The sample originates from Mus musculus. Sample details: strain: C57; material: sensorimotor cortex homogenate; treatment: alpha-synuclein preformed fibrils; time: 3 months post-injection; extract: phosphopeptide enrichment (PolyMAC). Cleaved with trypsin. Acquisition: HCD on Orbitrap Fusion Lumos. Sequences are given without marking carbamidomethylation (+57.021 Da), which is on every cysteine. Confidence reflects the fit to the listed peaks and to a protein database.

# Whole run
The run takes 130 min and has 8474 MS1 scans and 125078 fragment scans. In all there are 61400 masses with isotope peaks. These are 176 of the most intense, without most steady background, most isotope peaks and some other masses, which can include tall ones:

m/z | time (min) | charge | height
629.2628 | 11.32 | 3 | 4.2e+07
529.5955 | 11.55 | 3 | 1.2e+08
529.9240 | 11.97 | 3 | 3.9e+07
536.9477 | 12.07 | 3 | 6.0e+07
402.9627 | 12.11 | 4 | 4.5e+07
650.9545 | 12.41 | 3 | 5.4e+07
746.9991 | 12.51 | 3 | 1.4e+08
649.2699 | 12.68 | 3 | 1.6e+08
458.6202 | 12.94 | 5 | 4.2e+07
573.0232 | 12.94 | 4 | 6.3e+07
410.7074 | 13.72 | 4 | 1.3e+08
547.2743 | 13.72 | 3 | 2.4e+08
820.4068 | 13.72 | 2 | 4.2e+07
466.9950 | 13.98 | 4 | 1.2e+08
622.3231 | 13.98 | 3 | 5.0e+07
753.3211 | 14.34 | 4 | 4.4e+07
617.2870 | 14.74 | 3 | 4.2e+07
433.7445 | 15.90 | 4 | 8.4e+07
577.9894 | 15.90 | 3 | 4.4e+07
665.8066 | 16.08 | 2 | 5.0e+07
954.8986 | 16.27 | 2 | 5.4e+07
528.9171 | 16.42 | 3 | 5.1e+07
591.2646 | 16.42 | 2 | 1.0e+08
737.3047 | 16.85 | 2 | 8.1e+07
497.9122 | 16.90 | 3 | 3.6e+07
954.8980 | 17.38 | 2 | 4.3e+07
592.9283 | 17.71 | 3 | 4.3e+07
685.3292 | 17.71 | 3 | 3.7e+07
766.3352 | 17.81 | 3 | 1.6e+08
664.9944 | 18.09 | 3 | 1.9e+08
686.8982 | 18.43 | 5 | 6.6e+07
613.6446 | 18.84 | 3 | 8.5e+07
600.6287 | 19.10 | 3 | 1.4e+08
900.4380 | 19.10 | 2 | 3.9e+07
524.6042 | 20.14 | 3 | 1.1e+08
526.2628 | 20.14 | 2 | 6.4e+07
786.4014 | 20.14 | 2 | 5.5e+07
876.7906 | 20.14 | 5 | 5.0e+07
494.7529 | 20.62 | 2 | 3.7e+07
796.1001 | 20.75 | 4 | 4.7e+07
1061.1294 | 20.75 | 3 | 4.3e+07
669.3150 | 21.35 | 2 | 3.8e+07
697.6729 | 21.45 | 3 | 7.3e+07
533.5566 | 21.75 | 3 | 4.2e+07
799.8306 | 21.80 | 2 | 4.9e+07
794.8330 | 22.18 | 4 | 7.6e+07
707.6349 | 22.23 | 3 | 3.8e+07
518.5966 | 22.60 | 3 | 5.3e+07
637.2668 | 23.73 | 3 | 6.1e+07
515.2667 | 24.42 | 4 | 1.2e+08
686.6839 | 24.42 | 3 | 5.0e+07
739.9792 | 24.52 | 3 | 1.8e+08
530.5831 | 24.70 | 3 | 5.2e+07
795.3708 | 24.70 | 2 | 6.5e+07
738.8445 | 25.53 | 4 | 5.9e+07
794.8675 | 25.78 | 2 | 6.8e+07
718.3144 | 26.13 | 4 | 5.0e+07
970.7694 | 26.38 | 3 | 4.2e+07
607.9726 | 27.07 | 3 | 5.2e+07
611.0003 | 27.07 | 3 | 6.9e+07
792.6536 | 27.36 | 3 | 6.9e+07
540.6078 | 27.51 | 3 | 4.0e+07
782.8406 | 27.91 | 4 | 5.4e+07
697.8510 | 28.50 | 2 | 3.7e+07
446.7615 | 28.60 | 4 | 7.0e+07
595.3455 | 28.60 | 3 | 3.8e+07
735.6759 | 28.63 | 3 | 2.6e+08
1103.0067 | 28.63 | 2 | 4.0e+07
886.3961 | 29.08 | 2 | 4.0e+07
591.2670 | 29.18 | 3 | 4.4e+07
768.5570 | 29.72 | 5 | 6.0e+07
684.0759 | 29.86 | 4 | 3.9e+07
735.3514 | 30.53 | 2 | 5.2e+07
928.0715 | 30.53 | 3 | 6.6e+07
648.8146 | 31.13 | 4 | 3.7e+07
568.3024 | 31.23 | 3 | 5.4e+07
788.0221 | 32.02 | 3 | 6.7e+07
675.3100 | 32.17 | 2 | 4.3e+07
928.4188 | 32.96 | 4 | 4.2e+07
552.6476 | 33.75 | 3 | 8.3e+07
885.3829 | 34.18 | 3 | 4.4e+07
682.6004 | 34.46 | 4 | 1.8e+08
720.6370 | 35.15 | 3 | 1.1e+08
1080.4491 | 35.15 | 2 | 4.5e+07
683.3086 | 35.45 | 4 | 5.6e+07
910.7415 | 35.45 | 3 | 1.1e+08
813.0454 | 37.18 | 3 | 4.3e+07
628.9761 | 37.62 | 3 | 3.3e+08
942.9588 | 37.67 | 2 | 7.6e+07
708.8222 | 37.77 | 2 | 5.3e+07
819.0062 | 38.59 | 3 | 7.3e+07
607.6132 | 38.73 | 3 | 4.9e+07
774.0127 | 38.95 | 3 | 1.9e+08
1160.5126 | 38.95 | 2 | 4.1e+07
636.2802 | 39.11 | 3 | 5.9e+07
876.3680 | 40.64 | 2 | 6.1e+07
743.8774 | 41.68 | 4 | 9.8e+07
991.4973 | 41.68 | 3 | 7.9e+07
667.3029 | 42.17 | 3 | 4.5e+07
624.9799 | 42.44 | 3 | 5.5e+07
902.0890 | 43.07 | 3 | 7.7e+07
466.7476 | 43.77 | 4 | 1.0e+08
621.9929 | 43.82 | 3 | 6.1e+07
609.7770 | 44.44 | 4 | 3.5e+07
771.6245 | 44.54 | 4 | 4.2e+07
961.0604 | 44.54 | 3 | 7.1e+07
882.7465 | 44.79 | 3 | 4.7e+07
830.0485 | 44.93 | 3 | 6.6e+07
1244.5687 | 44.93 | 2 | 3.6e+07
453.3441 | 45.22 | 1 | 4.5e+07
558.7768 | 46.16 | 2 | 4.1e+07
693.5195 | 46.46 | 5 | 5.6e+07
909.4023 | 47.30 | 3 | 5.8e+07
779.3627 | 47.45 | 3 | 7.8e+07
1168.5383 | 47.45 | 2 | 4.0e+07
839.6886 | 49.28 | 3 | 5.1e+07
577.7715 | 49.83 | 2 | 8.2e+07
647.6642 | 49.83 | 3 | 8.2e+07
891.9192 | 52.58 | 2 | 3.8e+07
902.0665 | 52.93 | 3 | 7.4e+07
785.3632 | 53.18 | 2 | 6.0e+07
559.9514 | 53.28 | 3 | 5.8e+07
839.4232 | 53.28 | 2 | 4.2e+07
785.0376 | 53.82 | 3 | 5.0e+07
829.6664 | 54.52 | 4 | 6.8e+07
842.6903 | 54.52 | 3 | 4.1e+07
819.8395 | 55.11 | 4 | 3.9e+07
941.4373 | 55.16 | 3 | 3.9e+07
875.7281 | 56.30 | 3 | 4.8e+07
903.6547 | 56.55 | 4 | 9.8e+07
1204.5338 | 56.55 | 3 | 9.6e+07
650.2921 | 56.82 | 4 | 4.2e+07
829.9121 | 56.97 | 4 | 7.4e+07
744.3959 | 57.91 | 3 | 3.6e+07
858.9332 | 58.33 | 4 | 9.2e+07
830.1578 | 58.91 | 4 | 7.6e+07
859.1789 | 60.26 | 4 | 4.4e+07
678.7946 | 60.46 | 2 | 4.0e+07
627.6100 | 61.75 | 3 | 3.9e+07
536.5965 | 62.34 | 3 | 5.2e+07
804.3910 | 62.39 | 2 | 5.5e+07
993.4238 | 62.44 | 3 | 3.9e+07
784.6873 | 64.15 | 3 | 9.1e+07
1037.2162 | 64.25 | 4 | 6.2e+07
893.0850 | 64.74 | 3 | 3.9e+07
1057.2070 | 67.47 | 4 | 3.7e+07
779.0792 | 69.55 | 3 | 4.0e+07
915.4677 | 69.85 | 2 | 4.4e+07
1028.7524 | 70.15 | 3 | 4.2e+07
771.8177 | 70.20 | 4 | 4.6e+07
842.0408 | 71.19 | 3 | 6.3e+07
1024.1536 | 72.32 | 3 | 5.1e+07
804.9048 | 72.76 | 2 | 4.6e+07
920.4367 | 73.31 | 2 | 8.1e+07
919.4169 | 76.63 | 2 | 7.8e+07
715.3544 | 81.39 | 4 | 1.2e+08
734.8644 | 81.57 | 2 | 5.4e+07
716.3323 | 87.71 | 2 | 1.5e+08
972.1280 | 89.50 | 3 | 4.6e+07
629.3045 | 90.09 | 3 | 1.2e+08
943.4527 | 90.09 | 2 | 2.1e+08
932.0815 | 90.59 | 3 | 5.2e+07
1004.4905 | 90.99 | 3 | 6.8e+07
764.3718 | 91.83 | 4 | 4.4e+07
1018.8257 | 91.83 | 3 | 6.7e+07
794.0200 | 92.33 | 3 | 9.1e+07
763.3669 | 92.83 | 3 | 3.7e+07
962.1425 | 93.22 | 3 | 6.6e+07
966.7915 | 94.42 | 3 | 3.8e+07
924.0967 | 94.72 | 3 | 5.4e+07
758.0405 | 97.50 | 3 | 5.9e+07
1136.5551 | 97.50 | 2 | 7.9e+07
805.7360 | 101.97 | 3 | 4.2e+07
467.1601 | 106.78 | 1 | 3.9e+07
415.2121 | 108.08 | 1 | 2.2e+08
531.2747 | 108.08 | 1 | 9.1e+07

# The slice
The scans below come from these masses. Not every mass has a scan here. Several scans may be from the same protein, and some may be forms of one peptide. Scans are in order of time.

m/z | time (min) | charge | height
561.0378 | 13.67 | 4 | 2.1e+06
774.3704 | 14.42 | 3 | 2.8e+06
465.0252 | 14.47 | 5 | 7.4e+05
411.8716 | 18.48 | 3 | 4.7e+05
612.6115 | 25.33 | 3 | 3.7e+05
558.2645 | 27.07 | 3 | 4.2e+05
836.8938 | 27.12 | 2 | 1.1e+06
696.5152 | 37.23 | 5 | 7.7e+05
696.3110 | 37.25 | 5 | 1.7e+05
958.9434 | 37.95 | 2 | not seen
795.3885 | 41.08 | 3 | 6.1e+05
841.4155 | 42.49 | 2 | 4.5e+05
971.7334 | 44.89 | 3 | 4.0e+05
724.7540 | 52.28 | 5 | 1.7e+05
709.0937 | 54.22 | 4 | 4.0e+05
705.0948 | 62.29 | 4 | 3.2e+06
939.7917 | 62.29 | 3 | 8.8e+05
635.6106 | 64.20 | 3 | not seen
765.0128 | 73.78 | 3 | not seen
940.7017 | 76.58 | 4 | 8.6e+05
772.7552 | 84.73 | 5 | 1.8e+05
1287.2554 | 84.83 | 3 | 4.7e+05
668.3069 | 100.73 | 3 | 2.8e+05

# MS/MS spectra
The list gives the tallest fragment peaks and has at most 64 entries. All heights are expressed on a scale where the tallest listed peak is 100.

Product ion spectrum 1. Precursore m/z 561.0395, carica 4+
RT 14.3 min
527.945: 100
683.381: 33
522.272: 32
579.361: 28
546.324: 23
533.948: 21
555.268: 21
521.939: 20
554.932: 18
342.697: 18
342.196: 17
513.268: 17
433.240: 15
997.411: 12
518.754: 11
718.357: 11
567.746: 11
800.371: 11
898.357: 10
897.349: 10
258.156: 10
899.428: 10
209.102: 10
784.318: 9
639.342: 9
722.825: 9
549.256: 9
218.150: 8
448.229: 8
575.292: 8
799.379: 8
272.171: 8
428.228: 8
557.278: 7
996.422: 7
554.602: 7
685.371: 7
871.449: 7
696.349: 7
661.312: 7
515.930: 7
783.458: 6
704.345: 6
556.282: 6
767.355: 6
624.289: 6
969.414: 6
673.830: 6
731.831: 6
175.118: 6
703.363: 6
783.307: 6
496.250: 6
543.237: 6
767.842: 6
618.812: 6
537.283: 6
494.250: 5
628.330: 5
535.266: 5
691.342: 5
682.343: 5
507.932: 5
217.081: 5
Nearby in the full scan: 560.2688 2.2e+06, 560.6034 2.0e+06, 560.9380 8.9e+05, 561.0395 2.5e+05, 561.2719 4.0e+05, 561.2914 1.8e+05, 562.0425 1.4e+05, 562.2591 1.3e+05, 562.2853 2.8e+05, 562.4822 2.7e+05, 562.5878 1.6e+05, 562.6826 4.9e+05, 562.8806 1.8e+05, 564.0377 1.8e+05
Matched peaks: 175.118 -> y1 | 579.361 -> y5 | 209.102 -> b2 | 448.229 -> b5 | 783.307 -> b8 | 543.237 -> b11^2 | 554.932 -> b16^3 | 494.250 -> b11-H3PO4^2 | 555.268 -> b16^3+i
Interpretation: HAAPAPS[Phospho]AKSSPSKHQPPPIR (35%); HAAPAPSAKSS[Phospho]PSKHQPPPIR (25%); HAAPAPSAKS[Phospho]SPSKHQPPPIR (15%); HAAPAPSAKSSPS[Phospho]KHQPPPIR (10%)
The doubt is over which residue is modified.
Source protein: Dihydropyrimidinase-related protein 1 (Crmp1, P97427)

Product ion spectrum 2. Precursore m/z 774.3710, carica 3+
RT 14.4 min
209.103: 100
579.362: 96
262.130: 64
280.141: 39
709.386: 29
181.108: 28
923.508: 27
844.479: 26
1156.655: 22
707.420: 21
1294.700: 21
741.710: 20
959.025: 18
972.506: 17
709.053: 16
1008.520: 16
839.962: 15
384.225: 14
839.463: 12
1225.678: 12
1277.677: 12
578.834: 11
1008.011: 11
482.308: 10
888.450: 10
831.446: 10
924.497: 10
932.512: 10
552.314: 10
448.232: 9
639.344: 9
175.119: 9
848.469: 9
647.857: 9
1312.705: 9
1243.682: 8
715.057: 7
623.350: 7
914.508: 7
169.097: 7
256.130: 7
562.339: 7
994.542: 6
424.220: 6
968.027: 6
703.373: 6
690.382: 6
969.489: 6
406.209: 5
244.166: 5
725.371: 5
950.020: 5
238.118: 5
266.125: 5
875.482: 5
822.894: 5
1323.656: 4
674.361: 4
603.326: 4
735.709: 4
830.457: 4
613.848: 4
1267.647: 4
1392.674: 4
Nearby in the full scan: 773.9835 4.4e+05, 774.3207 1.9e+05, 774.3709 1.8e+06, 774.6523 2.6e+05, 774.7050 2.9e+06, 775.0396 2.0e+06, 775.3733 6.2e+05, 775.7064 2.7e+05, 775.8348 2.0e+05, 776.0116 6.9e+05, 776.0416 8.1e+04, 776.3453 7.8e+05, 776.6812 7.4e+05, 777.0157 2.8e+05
Matched peaks: 175.119 -> y1 | 482.308 -> y4 | 579.362 -> y5 | 707.420 -> y6 | 844.479 -> y7 | 1156.655 -> y10 | 578.834 -> y10^2 | 1323.656 -> y11 | 209.103 -> b2 | 280.141 -> b3 | 448.232 -> b5 | 831.446 -> b9 | 562.339 -> y5-NH3 | 1225.678 -> y11-H3PO4 | 1392.674 -> y12-H3PO4 | 888.450 -> y16-H3PO4^2 | 1008.011 -> y19-H3PO4^2 | 262.130 -> b3-H2O | 822.894 -> b16-H3PO4^2 | 181.108 -> a2 | 741.710 -> parent-H3PO4^3 | 169.097 -> int. AP | 238.118 -> int. APS-H2O | 256.130 -> int. APS | 266.125 -> int. HQ | 384.225 -> int. PSAK | 424.220 -> int. PAPSA | 552.314 -> int. PAPSAK | 1008.520 -> y19-H3PO4^2+i
Interpretation: HAAPAPSAKS[Phospho]S[Phospho]PSKHQPPPIR (70%); HAAPAPS[Phospho]AKSS[Phospho]PSKHQPPPIR (25%)
The doubt is over which residue is modified.
Source protein: Dihydropyrimidinase-related protein 1 (Crmp1, P97427)

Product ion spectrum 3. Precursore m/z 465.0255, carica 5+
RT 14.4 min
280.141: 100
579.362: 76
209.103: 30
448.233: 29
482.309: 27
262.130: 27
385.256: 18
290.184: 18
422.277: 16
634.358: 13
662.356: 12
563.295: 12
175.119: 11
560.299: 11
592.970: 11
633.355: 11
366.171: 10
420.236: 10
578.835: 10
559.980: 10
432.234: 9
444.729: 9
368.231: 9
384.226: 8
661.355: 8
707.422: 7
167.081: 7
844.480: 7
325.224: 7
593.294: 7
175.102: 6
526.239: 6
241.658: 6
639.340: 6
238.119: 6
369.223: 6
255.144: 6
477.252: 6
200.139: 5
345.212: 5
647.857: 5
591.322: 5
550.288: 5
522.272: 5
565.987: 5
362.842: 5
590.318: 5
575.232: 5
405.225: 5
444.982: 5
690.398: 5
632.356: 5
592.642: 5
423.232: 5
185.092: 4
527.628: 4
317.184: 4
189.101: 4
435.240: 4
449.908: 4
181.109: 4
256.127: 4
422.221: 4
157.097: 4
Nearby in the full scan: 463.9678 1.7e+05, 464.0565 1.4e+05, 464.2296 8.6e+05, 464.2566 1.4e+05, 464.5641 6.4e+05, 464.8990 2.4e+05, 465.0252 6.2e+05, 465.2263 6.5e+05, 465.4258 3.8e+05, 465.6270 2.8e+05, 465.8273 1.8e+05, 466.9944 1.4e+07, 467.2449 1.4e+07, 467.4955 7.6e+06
Matched peaks: 175.119 -> y1 | 385.256 -> y3 | 482.309 -> y4 | 241.658 -> y4^2 | 579.362 -> y5 | 290.184 -> y5^2 | 707.422 -> y6 | 844.480 -> y7 | 578.835 -> y10^2 | 209.103 -> b2 | 280.141 -> b3 | 189.101 -> b4^2 | 448.233 -> b5 | 368.231 -> y3-NH3 | 690.398 -> y6-NH3 | 262.130 -> b3-H2O | 181.109 -> a2 | 420.236 -> a5 | 157.097 -> int. PS-CO | 167.081 -> int. PS-H2O | 185.092 -> int. PS | 200.139 -> int. AK | 238.119 -> int. APS-H2O | 256.127 -> int. APS | 384.226 -> int. PSAK
Interpretation: HAAPAPSAKS[Phospho]S[Phospho]PSKHQPPPIR (45%); HAAPAPS[Phospho]AKSS[Phospho]PSKHQPPPIR (35%); HAAPAPS[Phospho]AKS[Phospho]SPSKHQPPPIR (15%)
The doubt is over which residue is modified.
Source protein: Dihydropyrimidinase-related protein 1 (Crmp1, P97427)

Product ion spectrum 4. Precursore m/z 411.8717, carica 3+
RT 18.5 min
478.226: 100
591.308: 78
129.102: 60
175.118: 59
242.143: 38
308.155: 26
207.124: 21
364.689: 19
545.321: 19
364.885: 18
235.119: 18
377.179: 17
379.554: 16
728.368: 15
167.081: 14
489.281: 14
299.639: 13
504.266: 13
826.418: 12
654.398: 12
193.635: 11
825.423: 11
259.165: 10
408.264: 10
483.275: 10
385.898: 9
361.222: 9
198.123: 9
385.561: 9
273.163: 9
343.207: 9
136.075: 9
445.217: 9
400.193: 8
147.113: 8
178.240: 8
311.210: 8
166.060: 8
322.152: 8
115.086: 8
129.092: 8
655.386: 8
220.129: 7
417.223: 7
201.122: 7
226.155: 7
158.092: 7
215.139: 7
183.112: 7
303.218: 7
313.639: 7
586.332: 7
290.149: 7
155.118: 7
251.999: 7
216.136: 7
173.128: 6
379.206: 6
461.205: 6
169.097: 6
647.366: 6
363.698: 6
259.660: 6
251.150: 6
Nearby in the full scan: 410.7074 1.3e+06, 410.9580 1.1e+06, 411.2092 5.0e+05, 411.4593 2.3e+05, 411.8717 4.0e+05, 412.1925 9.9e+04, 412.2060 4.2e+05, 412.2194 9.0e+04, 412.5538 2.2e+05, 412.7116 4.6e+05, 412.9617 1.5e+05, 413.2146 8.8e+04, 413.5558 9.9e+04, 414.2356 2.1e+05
Matched peaks: 175.118 -> y1 | 290.149 -> y2 | 377.179 -> y3 | 478.226 -> y4 | 591.308 -> y5 | 728.368 -> y6 | 364.689 -> y6^2 | 825.423 -> y7 | 322.152 -> b5^2 | 158.092 -> y1-NH3 | 504.266 -> y9-H3PO4^2 | 198.123 -> b2-H3PO4 | 311.210 -> b3-H3PO4 | 408.264 -> b4-H3PO4 | 545.321 -> b5-H3PO4 | 273.163 -> b5-H3PO4^2 | 313.639 -> b5-NH3^2 | 207.124 -> int. PH-CO | 215.139 -> int. IT | 235.119 -> int. PH | 251.150 -> int. HI
Interpretation: KS[Phospho]IPHITSDR (99%)
Source protein: Dihydropyrimidinase-related protein 1 (Crmp1, P97427)

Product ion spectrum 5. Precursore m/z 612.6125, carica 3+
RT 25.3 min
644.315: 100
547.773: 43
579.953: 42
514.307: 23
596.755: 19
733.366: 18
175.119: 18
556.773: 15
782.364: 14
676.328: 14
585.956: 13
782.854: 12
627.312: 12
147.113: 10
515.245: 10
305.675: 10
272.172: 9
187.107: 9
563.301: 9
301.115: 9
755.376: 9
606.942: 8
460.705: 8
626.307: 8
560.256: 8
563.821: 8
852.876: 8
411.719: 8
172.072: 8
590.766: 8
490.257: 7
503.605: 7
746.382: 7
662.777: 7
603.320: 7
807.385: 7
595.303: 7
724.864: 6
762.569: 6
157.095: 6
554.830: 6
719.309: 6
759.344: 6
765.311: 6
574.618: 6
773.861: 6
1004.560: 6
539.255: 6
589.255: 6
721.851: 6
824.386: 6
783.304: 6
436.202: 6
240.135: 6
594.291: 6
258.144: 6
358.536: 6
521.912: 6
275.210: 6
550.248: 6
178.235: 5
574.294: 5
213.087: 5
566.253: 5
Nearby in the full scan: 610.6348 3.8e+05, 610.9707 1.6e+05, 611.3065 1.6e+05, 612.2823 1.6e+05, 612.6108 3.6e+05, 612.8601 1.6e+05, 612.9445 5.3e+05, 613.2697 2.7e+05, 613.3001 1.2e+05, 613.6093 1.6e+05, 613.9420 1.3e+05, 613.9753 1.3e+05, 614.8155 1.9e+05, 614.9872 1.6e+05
Matched peaks: 175.119 -> y1 | 644.315 -> y5 | 759.344 -> y6 | 676.328 -> y10^2 | 782.364 -> y12^2 | 539.255 -> b9^2 | 596.755 -> b10^2 | 626.307 -> y5-H2O | 733.366 -> y12-H3PO4^2 | 490.257 -> b9-H3PO4^2 | 547.773 -> b10-H3PO4^2 | 579.953 -> parent-H3PO4^3 | 606.942 -> parent-NH3^3 | 213.087 -> int. PD
Interpretation: ASNPDLRRS[Phospho]DPGWER (90%)
Source protein: Misshapen-like kinase 1 (Mink1, Q9JM52)

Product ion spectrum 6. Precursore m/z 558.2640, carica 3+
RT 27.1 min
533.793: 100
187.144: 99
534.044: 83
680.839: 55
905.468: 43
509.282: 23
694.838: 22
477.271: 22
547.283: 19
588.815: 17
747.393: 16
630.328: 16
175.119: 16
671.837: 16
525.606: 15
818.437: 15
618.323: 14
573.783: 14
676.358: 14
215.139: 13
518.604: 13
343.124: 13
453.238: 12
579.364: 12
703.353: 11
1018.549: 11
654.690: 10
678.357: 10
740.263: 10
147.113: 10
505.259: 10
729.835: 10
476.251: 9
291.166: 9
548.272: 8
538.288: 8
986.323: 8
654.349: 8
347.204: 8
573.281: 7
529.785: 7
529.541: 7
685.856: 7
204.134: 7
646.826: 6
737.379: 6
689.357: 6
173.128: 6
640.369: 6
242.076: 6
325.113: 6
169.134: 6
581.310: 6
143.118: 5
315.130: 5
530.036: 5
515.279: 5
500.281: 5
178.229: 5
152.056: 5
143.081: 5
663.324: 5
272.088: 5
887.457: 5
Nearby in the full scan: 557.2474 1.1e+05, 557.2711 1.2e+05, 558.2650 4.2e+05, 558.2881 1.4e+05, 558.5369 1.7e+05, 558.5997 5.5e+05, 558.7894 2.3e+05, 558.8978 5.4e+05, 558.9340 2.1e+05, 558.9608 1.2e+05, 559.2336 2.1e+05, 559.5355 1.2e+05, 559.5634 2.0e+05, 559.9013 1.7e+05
Matched peaks: 147.113 -> y1 | 204.134 -> y2 | 291.166 -> y3 | 548.272 -> y5 | 676.358 -> y6 | 747.393 -> y7 | 818.437 -> y8 | 905.468 -> y9 | 453.238 -> y9^2 | 1018.549 -> y10 | 588.815 -> y12^2 | 215.139 -> b2 | 887.457 -> y9-H2O | 680.839 -> y14-H3PO4^2 | 737.379 -> y15-H3PO4^2 | 187.144 -> a2 | 525.606 -> parent-H3PO4^3
Interpretation: TIS[Phospho]DGTISAAKQESGK (98%)
Source protein: Formin-binding protein 1-like (Fnbp1l, Q8K012)

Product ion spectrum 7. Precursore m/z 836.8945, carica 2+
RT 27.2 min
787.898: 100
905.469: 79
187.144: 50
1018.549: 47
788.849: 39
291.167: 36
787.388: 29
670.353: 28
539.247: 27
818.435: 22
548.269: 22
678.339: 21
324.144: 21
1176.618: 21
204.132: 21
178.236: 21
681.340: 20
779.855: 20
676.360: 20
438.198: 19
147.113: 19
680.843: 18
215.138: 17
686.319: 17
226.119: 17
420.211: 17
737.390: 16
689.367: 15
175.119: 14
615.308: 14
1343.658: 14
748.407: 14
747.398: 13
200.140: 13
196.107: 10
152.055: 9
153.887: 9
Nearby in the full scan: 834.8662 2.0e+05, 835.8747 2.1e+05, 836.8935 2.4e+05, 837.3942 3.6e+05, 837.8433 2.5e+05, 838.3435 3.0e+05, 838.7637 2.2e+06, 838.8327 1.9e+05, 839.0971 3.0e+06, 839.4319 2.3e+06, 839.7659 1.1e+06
The same neutral mass as scan 6, at another charge and at about the same time. The peaks in common include scan 6's y2, y3, y5, y6, y7, y8, y9 and y10.
Matched peaks: 147.113 -> y1 | 204.132 -> y2 | 291.167 -> y3 | 420.211 -> y4 | 548.269 -> y5 | 676.360 -> y6 | 747.398 -> y7 | 818.435 -> y8 | 905.469 -> y9 | 1018.549 -> y10 | 1176.618 -> y12 | 215.138 -> b2 | 680.843 -> y14-H3PO4^2 | 737.390 -> y15-H3PO4^2 | 187.144 -> a2 | 787.898 -> parent-H3PO4^2 | 200.140 -> int. AK | 681.340 -> y14-H3PO4^2+i
Interpretation: TIS[Phospho]DGTISAAKQESGK (98%)
Source protein: Formin-binding protein 1-like (Fnbp1l, Q8K012)

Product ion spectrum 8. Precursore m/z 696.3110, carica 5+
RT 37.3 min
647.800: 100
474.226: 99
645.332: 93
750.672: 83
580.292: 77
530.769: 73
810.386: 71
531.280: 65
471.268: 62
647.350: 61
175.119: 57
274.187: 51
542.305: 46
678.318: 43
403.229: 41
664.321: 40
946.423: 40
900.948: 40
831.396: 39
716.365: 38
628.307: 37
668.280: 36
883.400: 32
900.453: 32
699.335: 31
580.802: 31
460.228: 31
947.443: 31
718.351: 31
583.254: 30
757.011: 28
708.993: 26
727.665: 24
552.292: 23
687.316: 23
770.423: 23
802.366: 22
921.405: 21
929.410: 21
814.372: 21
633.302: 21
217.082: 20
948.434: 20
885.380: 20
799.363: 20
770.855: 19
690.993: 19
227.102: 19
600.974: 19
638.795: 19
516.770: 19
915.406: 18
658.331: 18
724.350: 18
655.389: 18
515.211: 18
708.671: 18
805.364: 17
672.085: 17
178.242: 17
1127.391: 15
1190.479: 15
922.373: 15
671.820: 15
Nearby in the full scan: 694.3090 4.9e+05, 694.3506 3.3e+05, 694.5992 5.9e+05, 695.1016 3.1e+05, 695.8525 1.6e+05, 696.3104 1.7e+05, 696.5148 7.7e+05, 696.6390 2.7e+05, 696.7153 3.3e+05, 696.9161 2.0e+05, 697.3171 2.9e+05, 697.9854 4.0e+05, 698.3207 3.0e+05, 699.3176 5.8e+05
Matched peaks: 175.119 -> y1 | 274.187 -> y2 | 403.229 -> y3 | 645.332 -> y5 | 716.365 -> y6 | 831.396 -> y7 | 946.423 -> y8 | 583.254 -> b5 | 810.386 -> b7 | 947.443 -> b8 | 474.226 -> b8^2 | 530.769 -> b9^2 | 633.302 -> b16^3 | 727.665 -> b19^3 | 921.405 -> b24^3 | 628.307 -> y5-NH3 | 699.335 -> y6-NH3 | 814.372 -> y7-NH3 | 900.453 -> b16-H3PO4^2 | 217.082 -> int. TD | 227.102 -> int. PE | 900.948 -> b16-H3PO4^2+i
Interpretation: RHSSDINHLVTQGRES[Phospho]PEGSYTDDANQEVR (65%); RHSSDINHLVT[Phospho]QGRESPEGSYTDDANQEVR (15%)
The doubt is over which residue is modified.
Source protein: Formin-binding protein 1-like (Fnbp1l, Q8K012)

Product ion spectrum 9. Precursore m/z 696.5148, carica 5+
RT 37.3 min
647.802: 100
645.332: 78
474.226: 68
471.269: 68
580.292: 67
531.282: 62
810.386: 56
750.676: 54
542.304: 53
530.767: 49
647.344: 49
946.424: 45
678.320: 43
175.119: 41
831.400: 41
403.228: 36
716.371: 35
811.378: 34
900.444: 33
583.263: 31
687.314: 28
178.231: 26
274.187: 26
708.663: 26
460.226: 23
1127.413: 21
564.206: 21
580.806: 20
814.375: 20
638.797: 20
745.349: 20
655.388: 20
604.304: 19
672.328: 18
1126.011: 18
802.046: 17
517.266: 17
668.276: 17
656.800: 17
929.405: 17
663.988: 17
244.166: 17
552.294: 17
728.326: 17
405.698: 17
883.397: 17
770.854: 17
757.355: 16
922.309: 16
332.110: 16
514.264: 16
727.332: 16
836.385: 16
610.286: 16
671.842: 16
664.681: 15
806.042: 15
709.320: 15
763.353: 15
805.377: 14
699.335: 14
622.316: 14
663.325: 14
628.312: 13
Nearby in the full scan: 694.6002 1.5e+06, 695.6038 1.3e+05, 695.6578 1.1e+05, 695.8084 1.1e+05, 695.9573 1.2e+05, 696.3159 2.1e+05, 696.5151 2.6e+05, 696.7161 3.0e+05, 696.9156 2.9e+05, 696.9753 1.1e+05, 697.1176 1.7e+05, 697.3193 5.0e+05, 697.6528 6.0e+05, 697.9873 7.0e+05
Matched peaks: 175.119 -> y1 | 274.187 -> y2 | 403.228 -> y3 | 531.282 -> y4 | 645.332 -> y5 | 716.371 -> y6 | 831.400 -> y7 | 946.424 -> y8 | 583.263 -> b5 | 810.386 -> b7 | 405.698 -> b7^2 | 474.226 -> b8^2 | 530.767 -> b9^2 | 708.663 -> b18^3 | 514.264 -> y4-NH3 | 628.312 -> y5-NH3 | 699.335 -> y6-NH3 | 814.375 -> y7-NH3 | 929.405 -> y8-NH3 | 622.316 -> b11-NH3^2 | 900.444 -> b16-H3PO4^2 | 1126.011 -> b20-NH3^2 | 332.110 -> int. TDD
Interpretation: RHSSDINHLVTQGRES[Phospho]PEGSYTDDANQEVR selected as M+1 (60%); RHSSDINHLVT[Phospho]QGRESPEGSYTDDANQEVR selected as M+1 (30%); RHSSDINHLVTQGRESPEGS[Phospho]YTDDANQEVR selected as M+1 (5%)
The doubt is over which residue is modified.
Source protein: Formin-binding protein 1-like (Fnbp1l, Q8K012)

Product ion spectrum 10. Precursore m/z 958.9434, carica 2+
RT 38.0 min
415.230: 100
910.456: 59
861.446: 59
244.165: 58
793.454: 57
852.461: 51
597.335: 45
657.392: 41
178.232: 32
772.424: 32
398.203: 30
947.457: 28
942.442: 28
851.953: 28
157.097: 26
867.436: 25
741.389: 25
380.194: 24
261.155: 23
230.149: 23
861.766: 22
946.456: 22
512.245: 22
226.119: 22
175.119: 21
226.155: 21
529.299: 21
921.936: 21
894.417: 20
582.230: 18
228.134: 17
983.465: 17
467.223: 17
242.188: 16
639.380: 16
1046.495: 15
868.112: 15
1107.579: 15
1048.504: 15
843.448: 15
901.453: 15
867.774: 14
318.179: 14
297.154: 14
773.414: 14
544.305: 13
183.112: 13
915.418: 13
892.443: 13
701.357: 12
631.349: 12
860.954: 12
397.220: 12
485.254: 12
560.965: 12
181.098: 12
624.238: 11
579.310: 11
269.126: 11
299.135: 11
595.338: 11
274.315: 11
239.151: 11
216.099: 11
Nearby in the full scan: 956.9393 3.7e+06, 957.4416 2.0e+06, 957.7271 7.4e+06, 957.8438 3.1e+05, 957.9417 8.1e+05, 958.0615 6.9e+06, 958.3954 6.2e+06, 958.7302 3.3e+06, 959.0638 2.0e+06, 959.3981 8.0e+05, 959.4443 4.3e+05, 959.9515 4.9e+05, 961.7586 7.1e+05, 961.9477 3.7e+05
Matched peaks: 261.155 -> y2 | 318.179 -> y3 | 415.230 -> y4 | 582.230 -> y5 | 157.097 -> b2 | 228.134 -> b3 | 544.305 -> b6 | 657.392 -> b7 | 772.424 -> b8 | 397.220 -> y4-H2O | 597.335 -> y6-H3PO4 | 793.454 -> y8-H3PO4 | 297.154 -> b4-H2O | 398.203 -> b5-H2O | 639.380 -> b7-H2O | 216.099 -> int. GAS | 269.126 -> int. PGN
Interpretation: VGASTKLDSS[Phospho]PVLS[Phospho]PGNK (55%); VGASTKLDS[Phospho]SPVLS[Phospho]PGNK (40%)
The doubt is over which residue is modified.
Source protein: Misshapen-like kinase 1 (Mink1, Q9JM52)

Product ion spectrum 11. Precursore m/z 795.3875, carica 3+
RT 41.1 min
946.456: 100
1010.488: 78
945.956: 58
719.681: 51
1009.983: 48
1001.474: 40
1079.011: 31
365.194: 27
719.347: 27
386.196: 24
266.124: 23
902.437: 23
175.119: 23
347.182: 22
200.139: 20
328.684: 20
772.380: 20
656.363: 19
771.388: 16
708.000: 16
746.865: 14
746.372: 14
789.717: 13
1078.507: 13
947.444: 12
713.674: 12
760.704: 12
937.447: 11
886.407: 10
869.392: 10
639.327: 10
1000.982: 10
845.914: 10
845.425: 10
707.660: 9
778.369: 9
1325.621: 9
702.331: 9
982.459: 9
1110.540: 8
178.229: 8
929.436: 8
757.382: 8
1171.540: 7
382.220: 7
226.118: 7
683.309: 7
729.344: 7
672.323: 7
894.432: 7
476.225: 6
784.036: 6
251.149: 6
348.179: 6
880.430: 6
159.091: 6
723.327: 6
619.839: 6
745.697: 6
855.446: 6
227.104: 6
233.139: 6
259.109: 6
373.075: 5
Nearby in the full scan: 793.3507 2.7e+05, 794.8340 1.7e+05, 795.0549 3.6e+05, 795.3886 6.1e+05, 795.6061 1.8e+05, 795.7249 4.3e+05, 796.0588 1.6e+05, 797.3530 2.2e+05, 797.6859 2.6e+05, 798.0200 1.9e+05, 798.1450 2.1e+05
Matched peaks: 175.119 -> y1 | 656.363 -> y5 | 328.684 -> y5^2 | 771.388 -> y6 | 386.196 -> y6^2 | 886.407 -> y7 | 845.425 -> y15^2 | 902.437 -> y16^2 | 945.956 -> y17^2 | 1009.983 -> y18^2 | 1078.507 -> y19^2 | 719.347 -> y19^3 | 365.194 -> b3 | 639.327 -> y5-NH3 | 869.392 -> y7-NH3 | 982.459 -> y8-NH3 | 1325.621 -> y12-NH3 | 937.447 -> y17-NH3^2 | 1000.982 -> y18-H2O^2 | 1001.474 -> y18-NH3^2 | 347.182 -> b3-H2O | 476.225 -> b4-NH3 | 1110.540 -> b10-H2O | 200.139 -> a2 | 251.149 -> int. LH | 266.124 -> int. HQ | 719.681 -> y19^3+i | 946.456 -> y17^2+i | 1010.488 -> y18^2+i | 1079.011 -> y19^2+i
Interpretation: NLHQSNFSLSGAQIDDNNPRR selected as M+1 (40%); NLHQSNFSLSGAQ[Deamidated]IDDNNPRR (35%); NLHQ[Deamidated]SNFSLSGAQIDDNNPRR (5%)
Source protein: Dihydropyrimidinase-related protein 1 (Crmp1, P97427), if the peptide is right

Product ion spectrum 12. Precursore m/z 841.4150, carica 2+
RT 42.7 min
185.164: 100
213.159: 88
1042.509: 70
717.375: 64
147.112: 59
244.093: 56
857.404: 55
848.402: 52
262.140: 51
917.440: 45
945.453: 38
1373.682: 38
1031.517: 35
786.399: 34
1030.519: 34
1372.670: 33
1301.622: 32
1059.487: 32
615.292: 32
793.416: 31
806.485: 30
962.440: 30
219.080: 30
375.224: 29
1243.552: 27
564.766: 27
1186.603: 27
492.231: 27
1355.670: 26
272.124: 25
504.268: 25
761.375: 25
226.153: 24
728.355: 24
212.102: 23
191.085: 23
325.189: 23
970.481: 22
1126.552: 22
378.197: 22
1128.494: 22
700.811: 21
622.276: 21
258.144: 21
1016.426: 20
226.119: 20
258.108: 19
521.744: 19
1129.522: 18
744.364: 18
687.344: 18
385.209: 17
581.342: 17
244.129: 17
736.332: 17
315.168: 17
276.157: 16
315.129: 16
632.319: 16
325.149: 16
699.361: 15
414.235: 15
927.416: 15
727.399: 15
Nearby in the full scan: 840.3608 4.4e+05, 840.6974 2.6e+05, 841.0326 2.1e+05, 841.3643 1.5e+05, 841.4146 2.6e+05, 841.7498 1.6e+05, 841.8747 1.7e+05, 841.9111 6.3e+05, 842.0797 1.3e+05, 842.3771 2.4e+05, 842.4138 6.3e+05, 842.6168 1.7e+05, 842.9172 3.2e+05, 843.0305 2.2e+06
Matched peaks: 147.112 -> y1 | 276.157 -> y2 | 492.231 -> y4 | 717.375 -> y6 | 1128.494 -> y9 | 213.159 -> b2 | 258.144 -> y2-H2O | 699.361 -> y6-H2O | 786.399 -> y7-H3PO4 | 917.440 -> y8-H3PO4 | 1030.519 -> y9-H3PO4 | 1186.603 -> y11-H3PO4 | 185.164 -> a2 | 1031.517 -> y9-H3PO4+i
Interpretation: VLANGVLMS[Phospho]PKSEEK (99%)
Source protein: Serine/threonine-protein kinase LMTK3 (Lmtk3, Q5XJV6)

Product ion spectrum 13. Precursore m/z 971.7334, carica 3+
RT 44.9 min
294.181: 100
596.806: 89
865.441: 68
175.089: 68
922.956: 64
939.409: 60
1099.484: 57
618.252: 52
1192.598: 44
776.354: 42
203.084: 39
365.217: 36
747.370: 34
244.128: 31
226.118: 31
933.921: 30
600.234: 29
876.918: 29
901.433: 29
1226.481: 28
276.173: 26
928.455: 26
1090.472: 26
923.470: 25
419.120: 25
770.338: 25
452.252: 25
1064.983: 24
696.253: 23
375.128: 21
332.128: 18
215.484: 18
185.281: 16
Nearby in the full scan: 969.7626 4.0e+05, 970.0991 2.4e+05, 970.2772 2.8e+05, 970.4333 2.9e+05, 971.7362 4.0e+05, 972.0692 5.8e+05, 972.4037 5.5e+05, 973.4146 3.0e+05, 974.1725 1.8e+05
Matched peaks: 294.181 -> y2 | 365.217 -> y3 | 452.252 -> y4 | 865.441 -> y9 | 1192.598 -> y12 | 596.806 -> y12^2 | 747.370 -> y15^2 | 933.921 -> y18^2 | 1064.983 -> y20^2 | 203.084 -> b2 | 375.128 -> b4 | 618.252 -> b6 | 276.173 -> y2-H2O | 1099.484 -> y21-H3PO4^2 | 600.234 -> b6-H2O | 175.089 -> a2 | 244.128 -> int. DK | 419.120 -> int. MGDD
Interpretation: AMGDDKS[Phospho]FDDEESVDGNRPSSAASAFK (90%)
Source protein: Isoform 3 of CLIP-associating protein 2 (Clasp2, Q8BRT1-6)

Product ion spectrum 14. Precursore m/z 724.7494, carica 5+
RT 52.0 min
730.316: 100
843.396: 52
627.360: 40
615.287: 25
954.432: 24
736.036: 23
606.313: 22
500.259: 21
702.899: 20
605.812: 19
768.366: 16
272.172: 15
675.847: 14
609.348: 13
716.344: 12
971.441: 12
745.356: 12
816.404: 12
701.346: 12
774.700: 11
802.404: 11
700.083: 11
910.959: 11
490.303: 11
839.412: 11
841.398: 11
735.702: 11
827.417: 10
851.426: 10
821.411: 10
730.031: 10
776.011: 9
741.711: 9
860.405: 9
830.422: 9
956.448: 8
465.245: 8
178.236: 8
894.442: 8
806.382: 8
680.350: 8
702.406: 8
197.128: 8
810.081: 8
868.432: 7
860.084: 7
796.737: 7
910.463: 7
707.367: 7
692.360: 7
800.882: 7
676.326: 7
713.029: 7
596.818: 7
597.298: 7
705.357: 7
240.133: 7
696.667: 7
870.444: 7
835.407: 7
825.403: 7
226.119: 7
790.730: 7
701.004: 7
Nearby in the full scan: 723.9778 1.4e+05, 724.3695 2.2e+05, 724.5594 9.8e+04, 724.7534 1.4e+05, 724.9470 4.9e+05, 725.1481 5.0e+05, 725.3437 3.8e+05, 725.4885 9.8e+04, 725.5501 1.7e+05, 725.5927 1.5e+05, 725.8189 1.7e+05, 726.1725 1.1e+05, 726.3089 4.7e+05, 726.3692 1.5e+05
Matched peaks: 272.172 -> y2 | 500.259 -> y4 | 615.287 -> y5 | 730.316 -> y6 | 843.396 -> y7 | 954.432 -> y8-NH3 | 745.356 -> b13-NH3^2
Interpretation: SS[Phospho]PSKHQPPPIRNLHQSNFSLSGAQIDDNNPR selected as M+1 (25%); S[Phospho]SPSKHQPPPIRNLHQSNFSLSGAQIDDNNPR selected as M+1 (15%); SSPS[Phospho]KHQPPPIRNLHQSNFSLSGAQIDDNNPR selected as M+1 (5%)
The doubt is over which residue is modified.
Source protein: Dihydropyrimidinase-related protein 1 (Crmp1, P97427), if the peptide is right

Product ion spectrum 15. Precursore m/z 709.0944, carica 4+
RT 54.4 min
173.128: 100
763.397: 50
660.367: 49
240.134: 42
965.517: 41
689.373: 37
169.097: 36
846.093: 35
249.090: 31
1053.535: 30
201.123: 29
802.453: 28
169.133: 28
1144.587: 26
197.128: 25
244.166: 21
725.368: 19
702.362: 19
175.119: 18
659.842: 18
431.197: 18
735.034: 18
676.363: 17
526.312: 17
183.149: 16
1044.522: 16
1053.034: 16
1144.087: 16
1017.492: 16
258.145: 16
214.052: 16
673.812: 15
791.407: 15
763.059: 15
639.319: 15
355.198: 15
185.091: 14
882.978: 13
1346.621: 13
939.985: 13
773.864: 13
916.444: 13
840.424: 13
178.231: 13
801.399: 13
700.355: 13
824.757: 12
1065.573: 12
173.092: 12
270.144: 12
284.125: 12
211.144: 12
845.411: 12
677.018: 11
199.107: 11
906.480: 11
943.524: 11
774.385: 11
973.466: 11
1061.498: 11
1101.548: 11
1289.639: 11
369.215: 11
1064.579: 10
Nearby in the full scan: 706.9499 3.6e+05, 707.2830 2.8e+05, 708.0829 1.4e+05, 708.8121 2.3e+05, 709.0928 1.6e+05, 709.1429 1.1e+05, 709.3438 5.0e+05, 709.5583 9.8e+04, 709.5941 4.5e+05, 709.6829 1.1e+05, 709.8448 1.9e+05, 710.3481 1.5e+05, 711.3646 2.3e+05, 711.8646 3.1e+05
Matched peaks: 175.119 -> y1 | 526.312 -> y4 | 689.373 -> y5 | 802.453 -> y6 | 965.517 -> y7 | 1064.579 -> y8 | 939.985 -> y15^2 | 1053.034 -> y17^2 | 702.362 -> y17^3 | 201.123 -> b2 | 1044.522 -> y17-NH3^2 | 1144.087 -> y19-H3PO4^2 | 431.197 -> b4-H2O | 173.128 -> a2 | 1053.535 -> y17^2+i | 1065.573 -> y8+i | 1144.587 -> y19-H3PO4^2+i
Interpretation: TVTM[Oxidation]IS[Phospho]PEDEQKGEKVYLYTHLR (85%)
Source protein: Uncharacterized protein KIAA0513 (Kiaa0513, Q8R0A7)

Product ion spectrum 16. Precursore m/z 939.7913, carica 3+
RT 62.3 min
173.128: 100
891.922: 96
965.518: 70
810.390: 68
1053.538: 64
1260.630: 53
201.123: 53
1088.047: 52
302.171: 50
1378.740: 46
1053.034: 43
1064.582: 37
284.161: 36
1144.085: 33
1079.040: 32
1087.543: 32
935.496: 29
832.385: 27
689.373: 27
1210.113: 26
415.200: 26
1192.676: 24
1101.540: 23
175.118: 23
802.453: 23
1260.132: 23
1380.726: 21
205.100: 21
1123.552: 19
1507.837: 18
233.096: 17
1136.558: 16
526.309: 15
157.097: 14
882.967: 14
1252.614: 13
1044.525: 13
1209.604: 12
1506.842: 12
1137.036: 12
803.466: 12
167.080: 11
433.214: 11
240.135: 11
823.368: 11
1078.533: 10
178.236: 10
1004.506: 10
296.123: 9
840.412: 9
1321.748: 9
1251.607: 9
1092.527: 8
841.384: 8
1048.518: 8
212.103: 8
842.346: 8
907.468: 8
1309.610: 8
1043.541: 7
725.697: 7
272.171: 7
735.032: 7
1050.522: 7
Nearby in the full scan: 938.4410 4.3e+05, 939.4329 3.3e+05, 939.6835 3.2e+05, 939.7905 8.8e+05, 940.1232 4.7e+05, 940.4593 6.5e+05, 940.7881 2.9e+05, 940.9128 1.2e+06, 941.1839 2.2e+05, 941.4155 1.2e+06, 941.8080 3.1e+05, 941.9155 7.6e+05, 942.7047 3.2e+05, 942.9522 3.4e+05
Relative to scan 15, the neutral mass is about 16.00 Da lighter. Recurring here: that scan's b2, y1, y4, y5, y6, y7, y8 and y17^2.
Matched peaks: 175.118 -> y1 | 526.309 -> y4 | 689.373 -> y5 | 802.453 -> y6 | 965.518 -> y7 | 1064.582 -> y8 | 1192.676 -> y9 | 1378.740 -> y11 | 1506.842 -> y12 | 1004.506 -> y16^2 | 1053.034 -> y17^2 | 201.123 -> b2 | 302.171 -> b3 | 433.214 -> b4 | 1044.525 -> y17-NH3^2 | 1087.543 -> y18-H3PO4^2 | 1144.085 -> y19-H3PO4^2 | 1209.604 -> y20-H3PO4^2 | 1260.132 -> y21-H3PO4^2 | 284.161 -> b3-H2O | 415.200 -> b4-H2O | 173.128 -> a2 | 205.100 -> int. TM-CO | 233.096 -> int. TM | 1053.538 -> y17^2+i | 1088.047 -> y18-H3PO4^2+i | 1210.113 -> y20-H3PO4^2+i | 1260.630 -> y21-H3PO4^2+i | 1507.837 -> y12+i
Interpretation: TVTMIS[Phospho]PEDEQKGEKVYLYTHLR (99%)
Source protein: Uncharacterized protein KIAA0513 (Kiaa0513, Q8R0A7)

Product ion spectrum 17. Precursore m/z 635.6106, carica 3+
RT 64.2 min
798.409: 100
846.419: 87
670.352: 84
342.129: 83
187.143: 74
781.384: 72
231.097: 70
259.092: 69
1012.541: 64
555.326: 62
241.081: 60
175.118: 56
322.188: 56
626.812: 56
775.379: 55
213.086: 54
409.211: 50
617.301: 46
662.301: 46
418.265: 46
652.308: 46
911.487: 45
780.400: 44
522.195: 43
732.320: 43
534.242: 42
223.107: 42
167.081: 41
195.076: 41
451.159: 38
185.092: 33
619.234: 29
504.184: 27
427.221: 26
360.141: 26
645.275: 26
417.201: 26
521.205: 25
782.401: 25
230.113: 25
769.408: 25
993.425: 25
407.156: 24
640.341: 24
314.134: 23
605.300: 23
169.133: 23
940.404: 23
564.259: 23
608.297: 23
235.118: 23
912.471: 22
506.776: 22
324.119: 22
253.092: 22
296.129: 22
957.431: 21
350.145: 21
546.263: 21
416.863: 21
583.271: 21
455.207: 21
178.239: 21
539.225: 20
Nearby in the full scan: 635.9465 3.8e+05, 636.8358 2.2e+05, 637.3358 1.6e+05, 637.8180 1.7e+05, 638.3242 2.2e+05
Matched peaks: 534.242 -> y4 | 662.301 -> y5 | 775.379 -> y6 | 846.419 -> y7 | 645.275 -> y5-NH3 | 407.156 -> b4-H3PO4 | 619.234 -> b6-H3PO4 | 732.320 -> b7-H3PO4
Interpretation: S[Phospho]YSSPDITQALQEEEK (50%); SYSS[Phospho]PDITQALQEEEK (30%); SYS[Phospho]SPDITQALQEEEK (10%)
The doubt is over which residue is modified.
Source protein: Ubiquitin carboxyl-terminal hydrolase 8 (Usp8, Q80U87)

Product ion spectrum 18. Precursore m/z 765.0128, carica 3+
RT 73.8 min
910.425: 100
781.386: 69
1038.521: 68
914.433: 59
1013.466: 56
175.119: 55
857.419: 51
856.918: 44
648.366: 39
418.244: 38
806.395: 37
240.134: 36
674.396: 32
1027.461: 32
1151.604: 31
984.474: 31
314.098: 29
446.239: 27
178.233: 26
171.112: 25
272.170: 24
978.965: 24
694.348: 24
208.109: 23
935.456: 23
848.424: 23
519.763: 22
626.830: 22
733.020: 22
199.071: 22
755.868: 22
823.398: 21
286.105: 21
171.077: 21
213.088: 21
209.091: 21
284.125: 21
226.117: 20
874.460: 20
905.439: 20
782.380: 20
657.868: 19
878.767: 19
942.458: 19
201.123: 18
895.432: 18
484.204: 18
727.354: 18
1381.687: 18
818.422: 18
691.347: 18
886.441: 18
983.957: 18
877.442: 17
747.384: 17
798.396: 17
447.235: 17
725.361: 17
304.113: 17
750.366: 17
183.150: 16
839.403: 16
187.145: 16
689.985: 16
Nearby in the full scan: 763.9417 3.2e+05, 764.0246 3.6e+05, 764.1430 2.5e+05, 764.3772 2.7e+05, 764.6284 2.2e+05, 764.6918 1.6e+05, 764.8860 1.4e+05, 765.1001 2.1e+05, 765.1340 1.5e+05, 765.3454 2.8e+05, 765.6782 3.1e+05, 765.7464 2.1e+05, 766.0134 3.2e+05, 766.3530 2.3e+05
Matched peaks: 175.119 -> y1 | 418.244 -> y4 | 694.348 -> y6 | 781.386 -> y7 | 910.425 -> y8 | 1038.521 -> y9 | 519.763 -> y9^2 | 1151.604 -> y10 | 626.830 -> y11^2 | 1381.687 -> y12 | 691.347 -> y12^2 | 755.868 -> y13^2 | 806.395 -> y14^2 | 856.918 -> y15^2 | 171.112 -> b2 | 240.134 -> b3-H3PO4 | 857.419 -> y15^2+i
Interpretation: GLS[Phospho]ENTTEETLKESFEGSVR (98%)
Source protein: a variant or close relative of Nucleolin (Ncl, P09405)

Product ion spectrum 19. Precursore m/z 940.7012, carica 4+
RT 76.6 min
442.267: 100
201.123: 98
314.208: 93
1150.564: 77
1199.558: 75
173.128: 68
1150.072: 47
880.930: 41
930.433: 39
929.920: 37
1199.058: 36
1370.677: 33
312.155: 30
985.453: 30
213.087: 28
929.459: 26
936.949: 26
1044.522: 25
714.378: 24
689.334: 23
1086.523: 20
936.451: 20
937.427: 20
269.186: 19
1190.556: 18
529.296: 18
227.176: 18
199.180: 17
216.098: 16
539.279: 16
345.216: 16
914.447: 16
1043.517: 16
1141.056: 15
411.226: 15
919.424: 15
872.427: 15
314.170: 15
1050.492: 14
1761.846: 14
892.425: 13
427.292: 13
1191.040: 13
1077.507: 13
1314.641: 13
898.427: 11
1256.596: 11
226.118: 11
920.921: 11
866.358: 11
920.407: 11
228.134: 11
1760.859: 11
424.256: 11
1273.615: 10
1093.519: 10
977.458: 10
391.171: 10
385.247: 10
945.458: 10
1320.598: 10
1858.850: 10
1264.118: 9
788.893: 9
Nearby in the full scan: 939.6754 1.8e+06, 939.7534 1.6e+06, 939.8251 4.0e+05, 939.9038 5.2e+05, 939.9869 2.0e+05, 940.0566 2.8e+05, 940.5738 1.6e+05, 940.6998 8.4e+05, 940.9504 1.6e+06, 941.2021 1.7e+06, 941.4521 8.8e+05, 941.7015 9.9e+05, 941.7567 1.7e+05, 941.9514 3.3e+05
Matched peaks: 345.216 -> y3 | 442.267 -> y4 | 529.296 -> y5 | 714.378 -> y7 | 1273.615 -> y12 | 1370.677 -> y13 | 1858.850 -> y17 | 929.920 -> y17^2 | 1093.519 -> y20^2 | 1199.558 -> y22^2 | 201.123 -> b2 | 314.208 -> b3 | 427.292 -> b4 | 424.256 -> y4-H2O | 1256.596 -> y12-NH3 | 788.893 -> y15-H2O^2 | 1760.859 -> y17-H3PO4 | 880.930 -> y17-H3PO4^2 | 920.921 -> y17-H2O^2 | 945.458 -> y18-H3PO4^2 | 985.453 -> y18-H2O^2 | 1044.522 -> y20-H3PO4^2 | 1150.564 -> y22-H3PO4^2 | 1190.556 -> y22-H2O^2 | 1191.040 -> y22-NH3^2 | 1264.118 -> y24-H3PO4^2 | 1314.641 -> y25-H3PO4^2 | 173.128 -> a2 | 936.451 -> parent-NH3^4 | 199.180 -> int. LL-CO | 213.087 -> int. PD | 216.098 -> int. TN | 227.176 -> int. LL | 228.134 -> int. NL | 312.155 -> int. PDV | 314.170 -> int. DVV | 411.226 -> int. PDVV
Interpretation: SLLLADSNGYTNLPDVVQ[Deamidated]PS[Phospho]HSPTENSKGQSPPTK (30%); SLLLADSNGYTNLPDVVQPSHS[Phospho]PTENSKGQSPPTK selected as M+1 (30%); SLLLADSN[Deamidated]GYTNLPDVVQPS[Phospho]HSPTENSKGQSPPTK (20%); SLLLADSNGYTN[Deamidated]LPDVVQPS[Phospho]HSPTENSKGQSPPTK (5%)
Source protein: Misshapen-like kinase 1 (Mink1, Q9JM52)

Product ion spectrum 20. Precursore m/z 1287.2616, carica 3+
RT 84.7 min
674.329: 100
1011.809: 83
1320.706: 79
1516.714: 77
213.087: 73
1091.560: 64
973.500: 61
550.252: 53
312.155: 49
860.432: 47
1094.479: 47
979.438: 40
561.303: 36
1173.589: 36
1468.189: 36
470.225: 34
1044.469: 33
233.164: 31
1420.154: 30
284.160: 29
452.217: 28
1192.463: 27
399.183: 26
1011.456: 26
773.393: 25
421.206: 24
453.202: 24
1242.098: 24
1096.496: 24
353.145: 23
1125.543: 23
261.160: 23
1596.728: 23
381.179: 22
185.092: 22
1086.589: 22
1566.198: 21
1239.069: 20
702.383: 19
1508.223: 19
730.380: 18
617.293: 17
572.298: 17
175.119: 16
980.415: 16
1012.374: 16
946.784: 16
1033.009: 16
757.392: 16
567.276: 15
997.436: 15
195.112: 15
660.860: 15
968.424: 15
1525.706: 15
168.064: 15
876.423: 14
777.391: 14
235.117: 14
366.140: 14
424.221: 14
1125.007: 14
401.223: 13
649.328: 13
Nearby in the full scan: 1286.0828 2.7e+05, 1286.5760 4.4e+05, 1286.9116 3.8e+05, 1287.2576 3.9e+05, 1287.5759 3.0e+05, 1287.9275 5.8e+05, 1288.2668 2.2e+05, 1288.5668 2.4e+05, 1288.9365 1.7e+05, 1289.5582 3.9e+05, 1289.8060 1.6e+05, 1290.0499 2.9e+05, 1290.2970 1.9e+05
Matched peaks: 175.119 -> y1 | 674.329 -> y5 | 773.393 -> y6 | 860.432 -> y7 | 973.500 -> y8 | 1086.589 -> y9 | 1320.706 -> y11 | 660.860 -> y11^2 | 1033.009 -> y20^2 | 261.160 -> b2 | 572.298 -> b5 | 730.380 -> b7 | 1242.098 -> y24-H3PO4^2 | 1468.189 -> y28-H3PO4^2 | 1516.714 -> y29-H3PO4^2 | 233.164 -> a2 | 702.383 -> a7 | 284.160 -> int. SVP | 312.155 -> int. PDV | 421.206 -> int. PPPE | 470.225 -> int. PDVSA | 550.252 -> int. PPPEE | 567.276 -> int. PDVSAP
Interpretation: FLPDVSAPPPEEPHS[Phospho]DSEGAGSGAQPHLLSVPELCR (75%); FLPDVSAPPPEEPHSDS[Phospho]EGAGSGAQPHLLSVPELCR (10%); FLPDVSAPPPEEPHSDSEGAGS[Phospho]GAQPHLLSVPELCR (5%)
The doubt is over which residue is modified.
Source protein: Reticulophagy regulator 2 (Retreg2, Q6NS82)

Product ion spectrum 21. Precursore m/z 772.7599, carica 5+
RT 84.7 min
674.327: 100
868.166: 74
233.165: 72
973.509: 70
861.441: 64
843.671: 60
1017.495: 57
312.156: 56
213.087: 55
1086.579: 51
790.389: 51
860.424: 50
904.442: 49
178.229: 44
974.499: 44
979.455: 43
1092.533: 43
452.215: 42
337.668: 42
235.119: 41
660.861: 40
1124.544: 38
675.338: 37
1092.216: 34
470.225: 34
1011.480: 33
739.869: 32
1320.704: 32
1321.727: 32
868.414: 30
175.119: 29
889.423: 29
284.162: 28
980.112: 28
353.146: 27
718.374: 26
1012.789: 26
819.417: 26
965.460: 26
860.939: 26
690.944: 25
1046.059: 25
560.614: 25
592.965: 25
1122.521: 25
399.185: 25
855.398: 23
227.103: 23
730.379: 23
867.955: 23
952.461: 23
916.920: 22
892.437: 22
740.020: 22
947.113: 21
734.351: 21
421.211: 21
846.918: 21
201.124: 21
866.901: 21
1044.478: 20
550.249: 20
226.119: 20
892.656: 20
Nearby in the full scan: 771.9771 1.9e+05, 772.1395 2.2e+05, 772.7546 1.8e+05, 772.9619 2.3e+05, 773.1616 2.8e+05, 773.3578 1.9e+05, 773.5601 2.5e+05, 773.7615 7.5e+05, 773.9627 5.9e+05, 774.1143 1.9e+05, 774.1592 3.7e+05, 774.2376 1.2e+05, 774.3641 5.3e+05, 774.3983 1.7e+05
Matched peaks: 175.119 -> y1 | 674.327 -> y5 | 337.668 -> y5^2 | 860.424 -> y7 | 973.509 -> y8 | 1086.579 -> y9 | 1320.704 -> y11 | 660.861 -> y11^2 | 860.939 -> y16^2 | 730.379 -> b7 | 233.165 -> a2 | 284.162 -> int. SVP | 312.156 -> int. PDV | 399.185 -> int. PDVS | 470.225 -> int. PDVSA | 550.249 -> int. PPPEE
Interpretation: FLPDVSAPPPEEPHSDS[Phospho]EGAGSGAQPHLLSVPELCR (25%); FLPDVSAPPPEEPHS[Phospho]DSEGAGSGAQPHLLSVPELCR (25%); FLPDVS[Phospho]APPPEEPHSDSEGAGSGAQPHLLSVPELCR (5%)
The doubt is over which residue is modified.
Source protein: Reticulophagy regulator 2 (Retreg2, Q6NS82), if the peptide is right

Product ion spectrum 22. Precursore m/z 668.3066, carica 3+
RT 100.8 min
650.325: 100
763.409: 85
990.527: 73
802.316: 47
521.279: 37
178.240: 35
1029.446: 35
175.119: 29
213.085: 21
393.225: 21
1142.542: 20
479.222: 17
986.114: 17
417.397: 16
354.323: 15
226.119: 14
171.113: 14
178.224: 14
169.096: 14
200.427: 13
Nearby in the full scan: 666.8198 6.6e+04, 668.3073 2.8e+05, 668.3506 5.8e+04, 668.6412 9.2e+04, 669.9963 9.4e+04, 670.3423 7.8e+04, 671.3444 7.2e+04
Matched peaks: 175.119 -> y1 | 393.225 -> y3 | 521.279 -> y4 | 650.325 -> y5 | 763.409 -> y6 | 990.527 -> y9 | 226.119 -> b3-H3PO4 | 802.316 -> b9-H3PO4 | 1029.446 -> b12-H3PO4 | 171.113 -> int. IG
Interpretation: AAT[Phospho]PS[Phospho]PSGAIGGLLEQFAR (70%); AAT[Phospho]PSPS[Phospho]GAIGGLLEQFAR (20%); AATPS[Phospho]PS[Phospho]GAIGGLLEQFAR (10%)
The doubt is over which residue is modified.
Source protein: Phosphatidylinositol-3,5-bisphosphate 3-phosphatase MTMR14 (Mtmr14, Q8VEL2)

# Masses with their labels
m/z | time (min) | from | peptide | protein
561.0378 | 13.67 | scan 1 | HAAPAPS[Phospho]AKSSPSKHQPPPIR (site uncertain) | Crmp1
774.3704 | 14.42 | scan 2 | HAAPAPSAKS[Phospho]S[Phospho]PSKHQPPPIR (site uncertain) | Crmp1
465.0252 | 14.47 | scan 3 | HAAPAPSAKS[Phospho]S[Phospho]PSKHQPPPIR (site uncertain) | Crmp1
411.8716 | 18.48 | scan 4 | KS[Phospho]IPHITSDR | Crmp1
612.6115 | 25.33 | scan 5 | ASNPDLRRS[Phospho]DPGWER | Mink1
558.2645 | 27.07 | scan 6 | TIS[Phospho]DGTISAAKQESGK | Fnbp1l
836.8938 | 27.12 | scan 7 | TIS[Phospho]DGTISAAKQESGK | Fnbp1l
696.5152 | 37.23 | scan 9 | RHSSDINHLVTQGRES[Phospho]PEGSYTDDANQEVR selected as M+1 (site uncertain) | Fnbp1l
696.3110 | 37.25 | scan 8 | RHSSDINHLVTQGRES[Phospho]PEGSYTDDANQEVR (site uncertain) | Fnbp1l
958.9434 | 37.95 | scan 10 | VGASTKLDSS[Phospho]PVLS[Phospho]PGNK (site uncertain) | Mink1
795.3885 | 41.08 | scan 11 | NLHQSNFSLSGAQIDDNNPRR selected as M+1 (only a guess) | Crmp1, if the peptide is right
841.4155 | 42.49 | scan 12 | VLANGVLMS[Phospho]PKSEEK | Lmtk3
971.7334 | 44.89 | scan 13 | AMGDDKS[Phospho]FDDEESVDGNRPSSAASAFK | Clasp2
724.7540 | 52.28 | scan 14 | SS[Phospho]PSKHQPPPIRNLHQSNFSLSGAQIDDNNPR selected as M+1 (only a guess) | Crmp1, if the peptide is right
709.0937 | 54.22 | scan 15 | TVTM[Oxidation]IS[Phospho]PEDEQKGEKVYLYTHLR | Kiaa0513
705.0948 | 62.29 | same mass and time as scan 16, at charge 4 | TVTMIS[Phospho]PEDEQKGEKVYLYTHLR | Kiaa0513
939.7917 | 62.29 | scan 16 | TVTMIS[Phospho]PEDEQKGEKVYLYTHLR | Kiaa0513
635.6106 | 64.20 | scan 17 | S[Phospho]YSSPDITQALQEEEK (site uncertain) | Usp8
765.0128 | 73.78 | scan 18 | GLS[Phospho]ENTTEETLKESFEGSVR | a variant or close relative of Ncl
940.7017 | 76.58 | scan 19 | SLLLADSNGYTNLPDVVQ[Deamidated]PS[Phospho]HSPTENSKGQSPPTK (modification uncertain) | Mink1
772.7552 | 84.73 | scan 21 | FLPDVSAPPPEEPHSDS[Phospho]EGAGSGAQPHLLSVPELCR (only a guess) | Retreg2, if the peptide is right
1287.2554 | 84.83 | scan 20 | FLPDVSAPPPEEPHS[Phospho]DSEGAGSGAQPHLLSVPELCR (site uncertain) | Retreg2
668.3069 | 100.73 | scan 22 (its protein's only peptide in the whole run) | AAT[Phospho]PS[Phospho]PSGAIGGLLEQFAR (site uncertain) | Mtmr14 (rests on one peptide)

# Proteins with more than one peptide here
- Scans 1, 2, 3 and 4: 2 peptides of Dihydropyrimidinase-related protein 1 (Crmp1, P97427). These scans cover residues 7-16 and 512-532 of its 572 residues. Scans 11 and 14 may belong here too.
- Scans 5, 10 and 19: 3 peptides of Misshapen-like kinase 1 (Mink1, Q9JM52). These scans cover residues 698-712, 737-754 and 873-907 of its 1308 residues.
- Scans 6, 7, 8 and 9: 2 peptides of Formin-binding protein 1-like (Fnbp1l, Q8K012). These scans cover residues 293-308 and 486-515 of its 605 residues.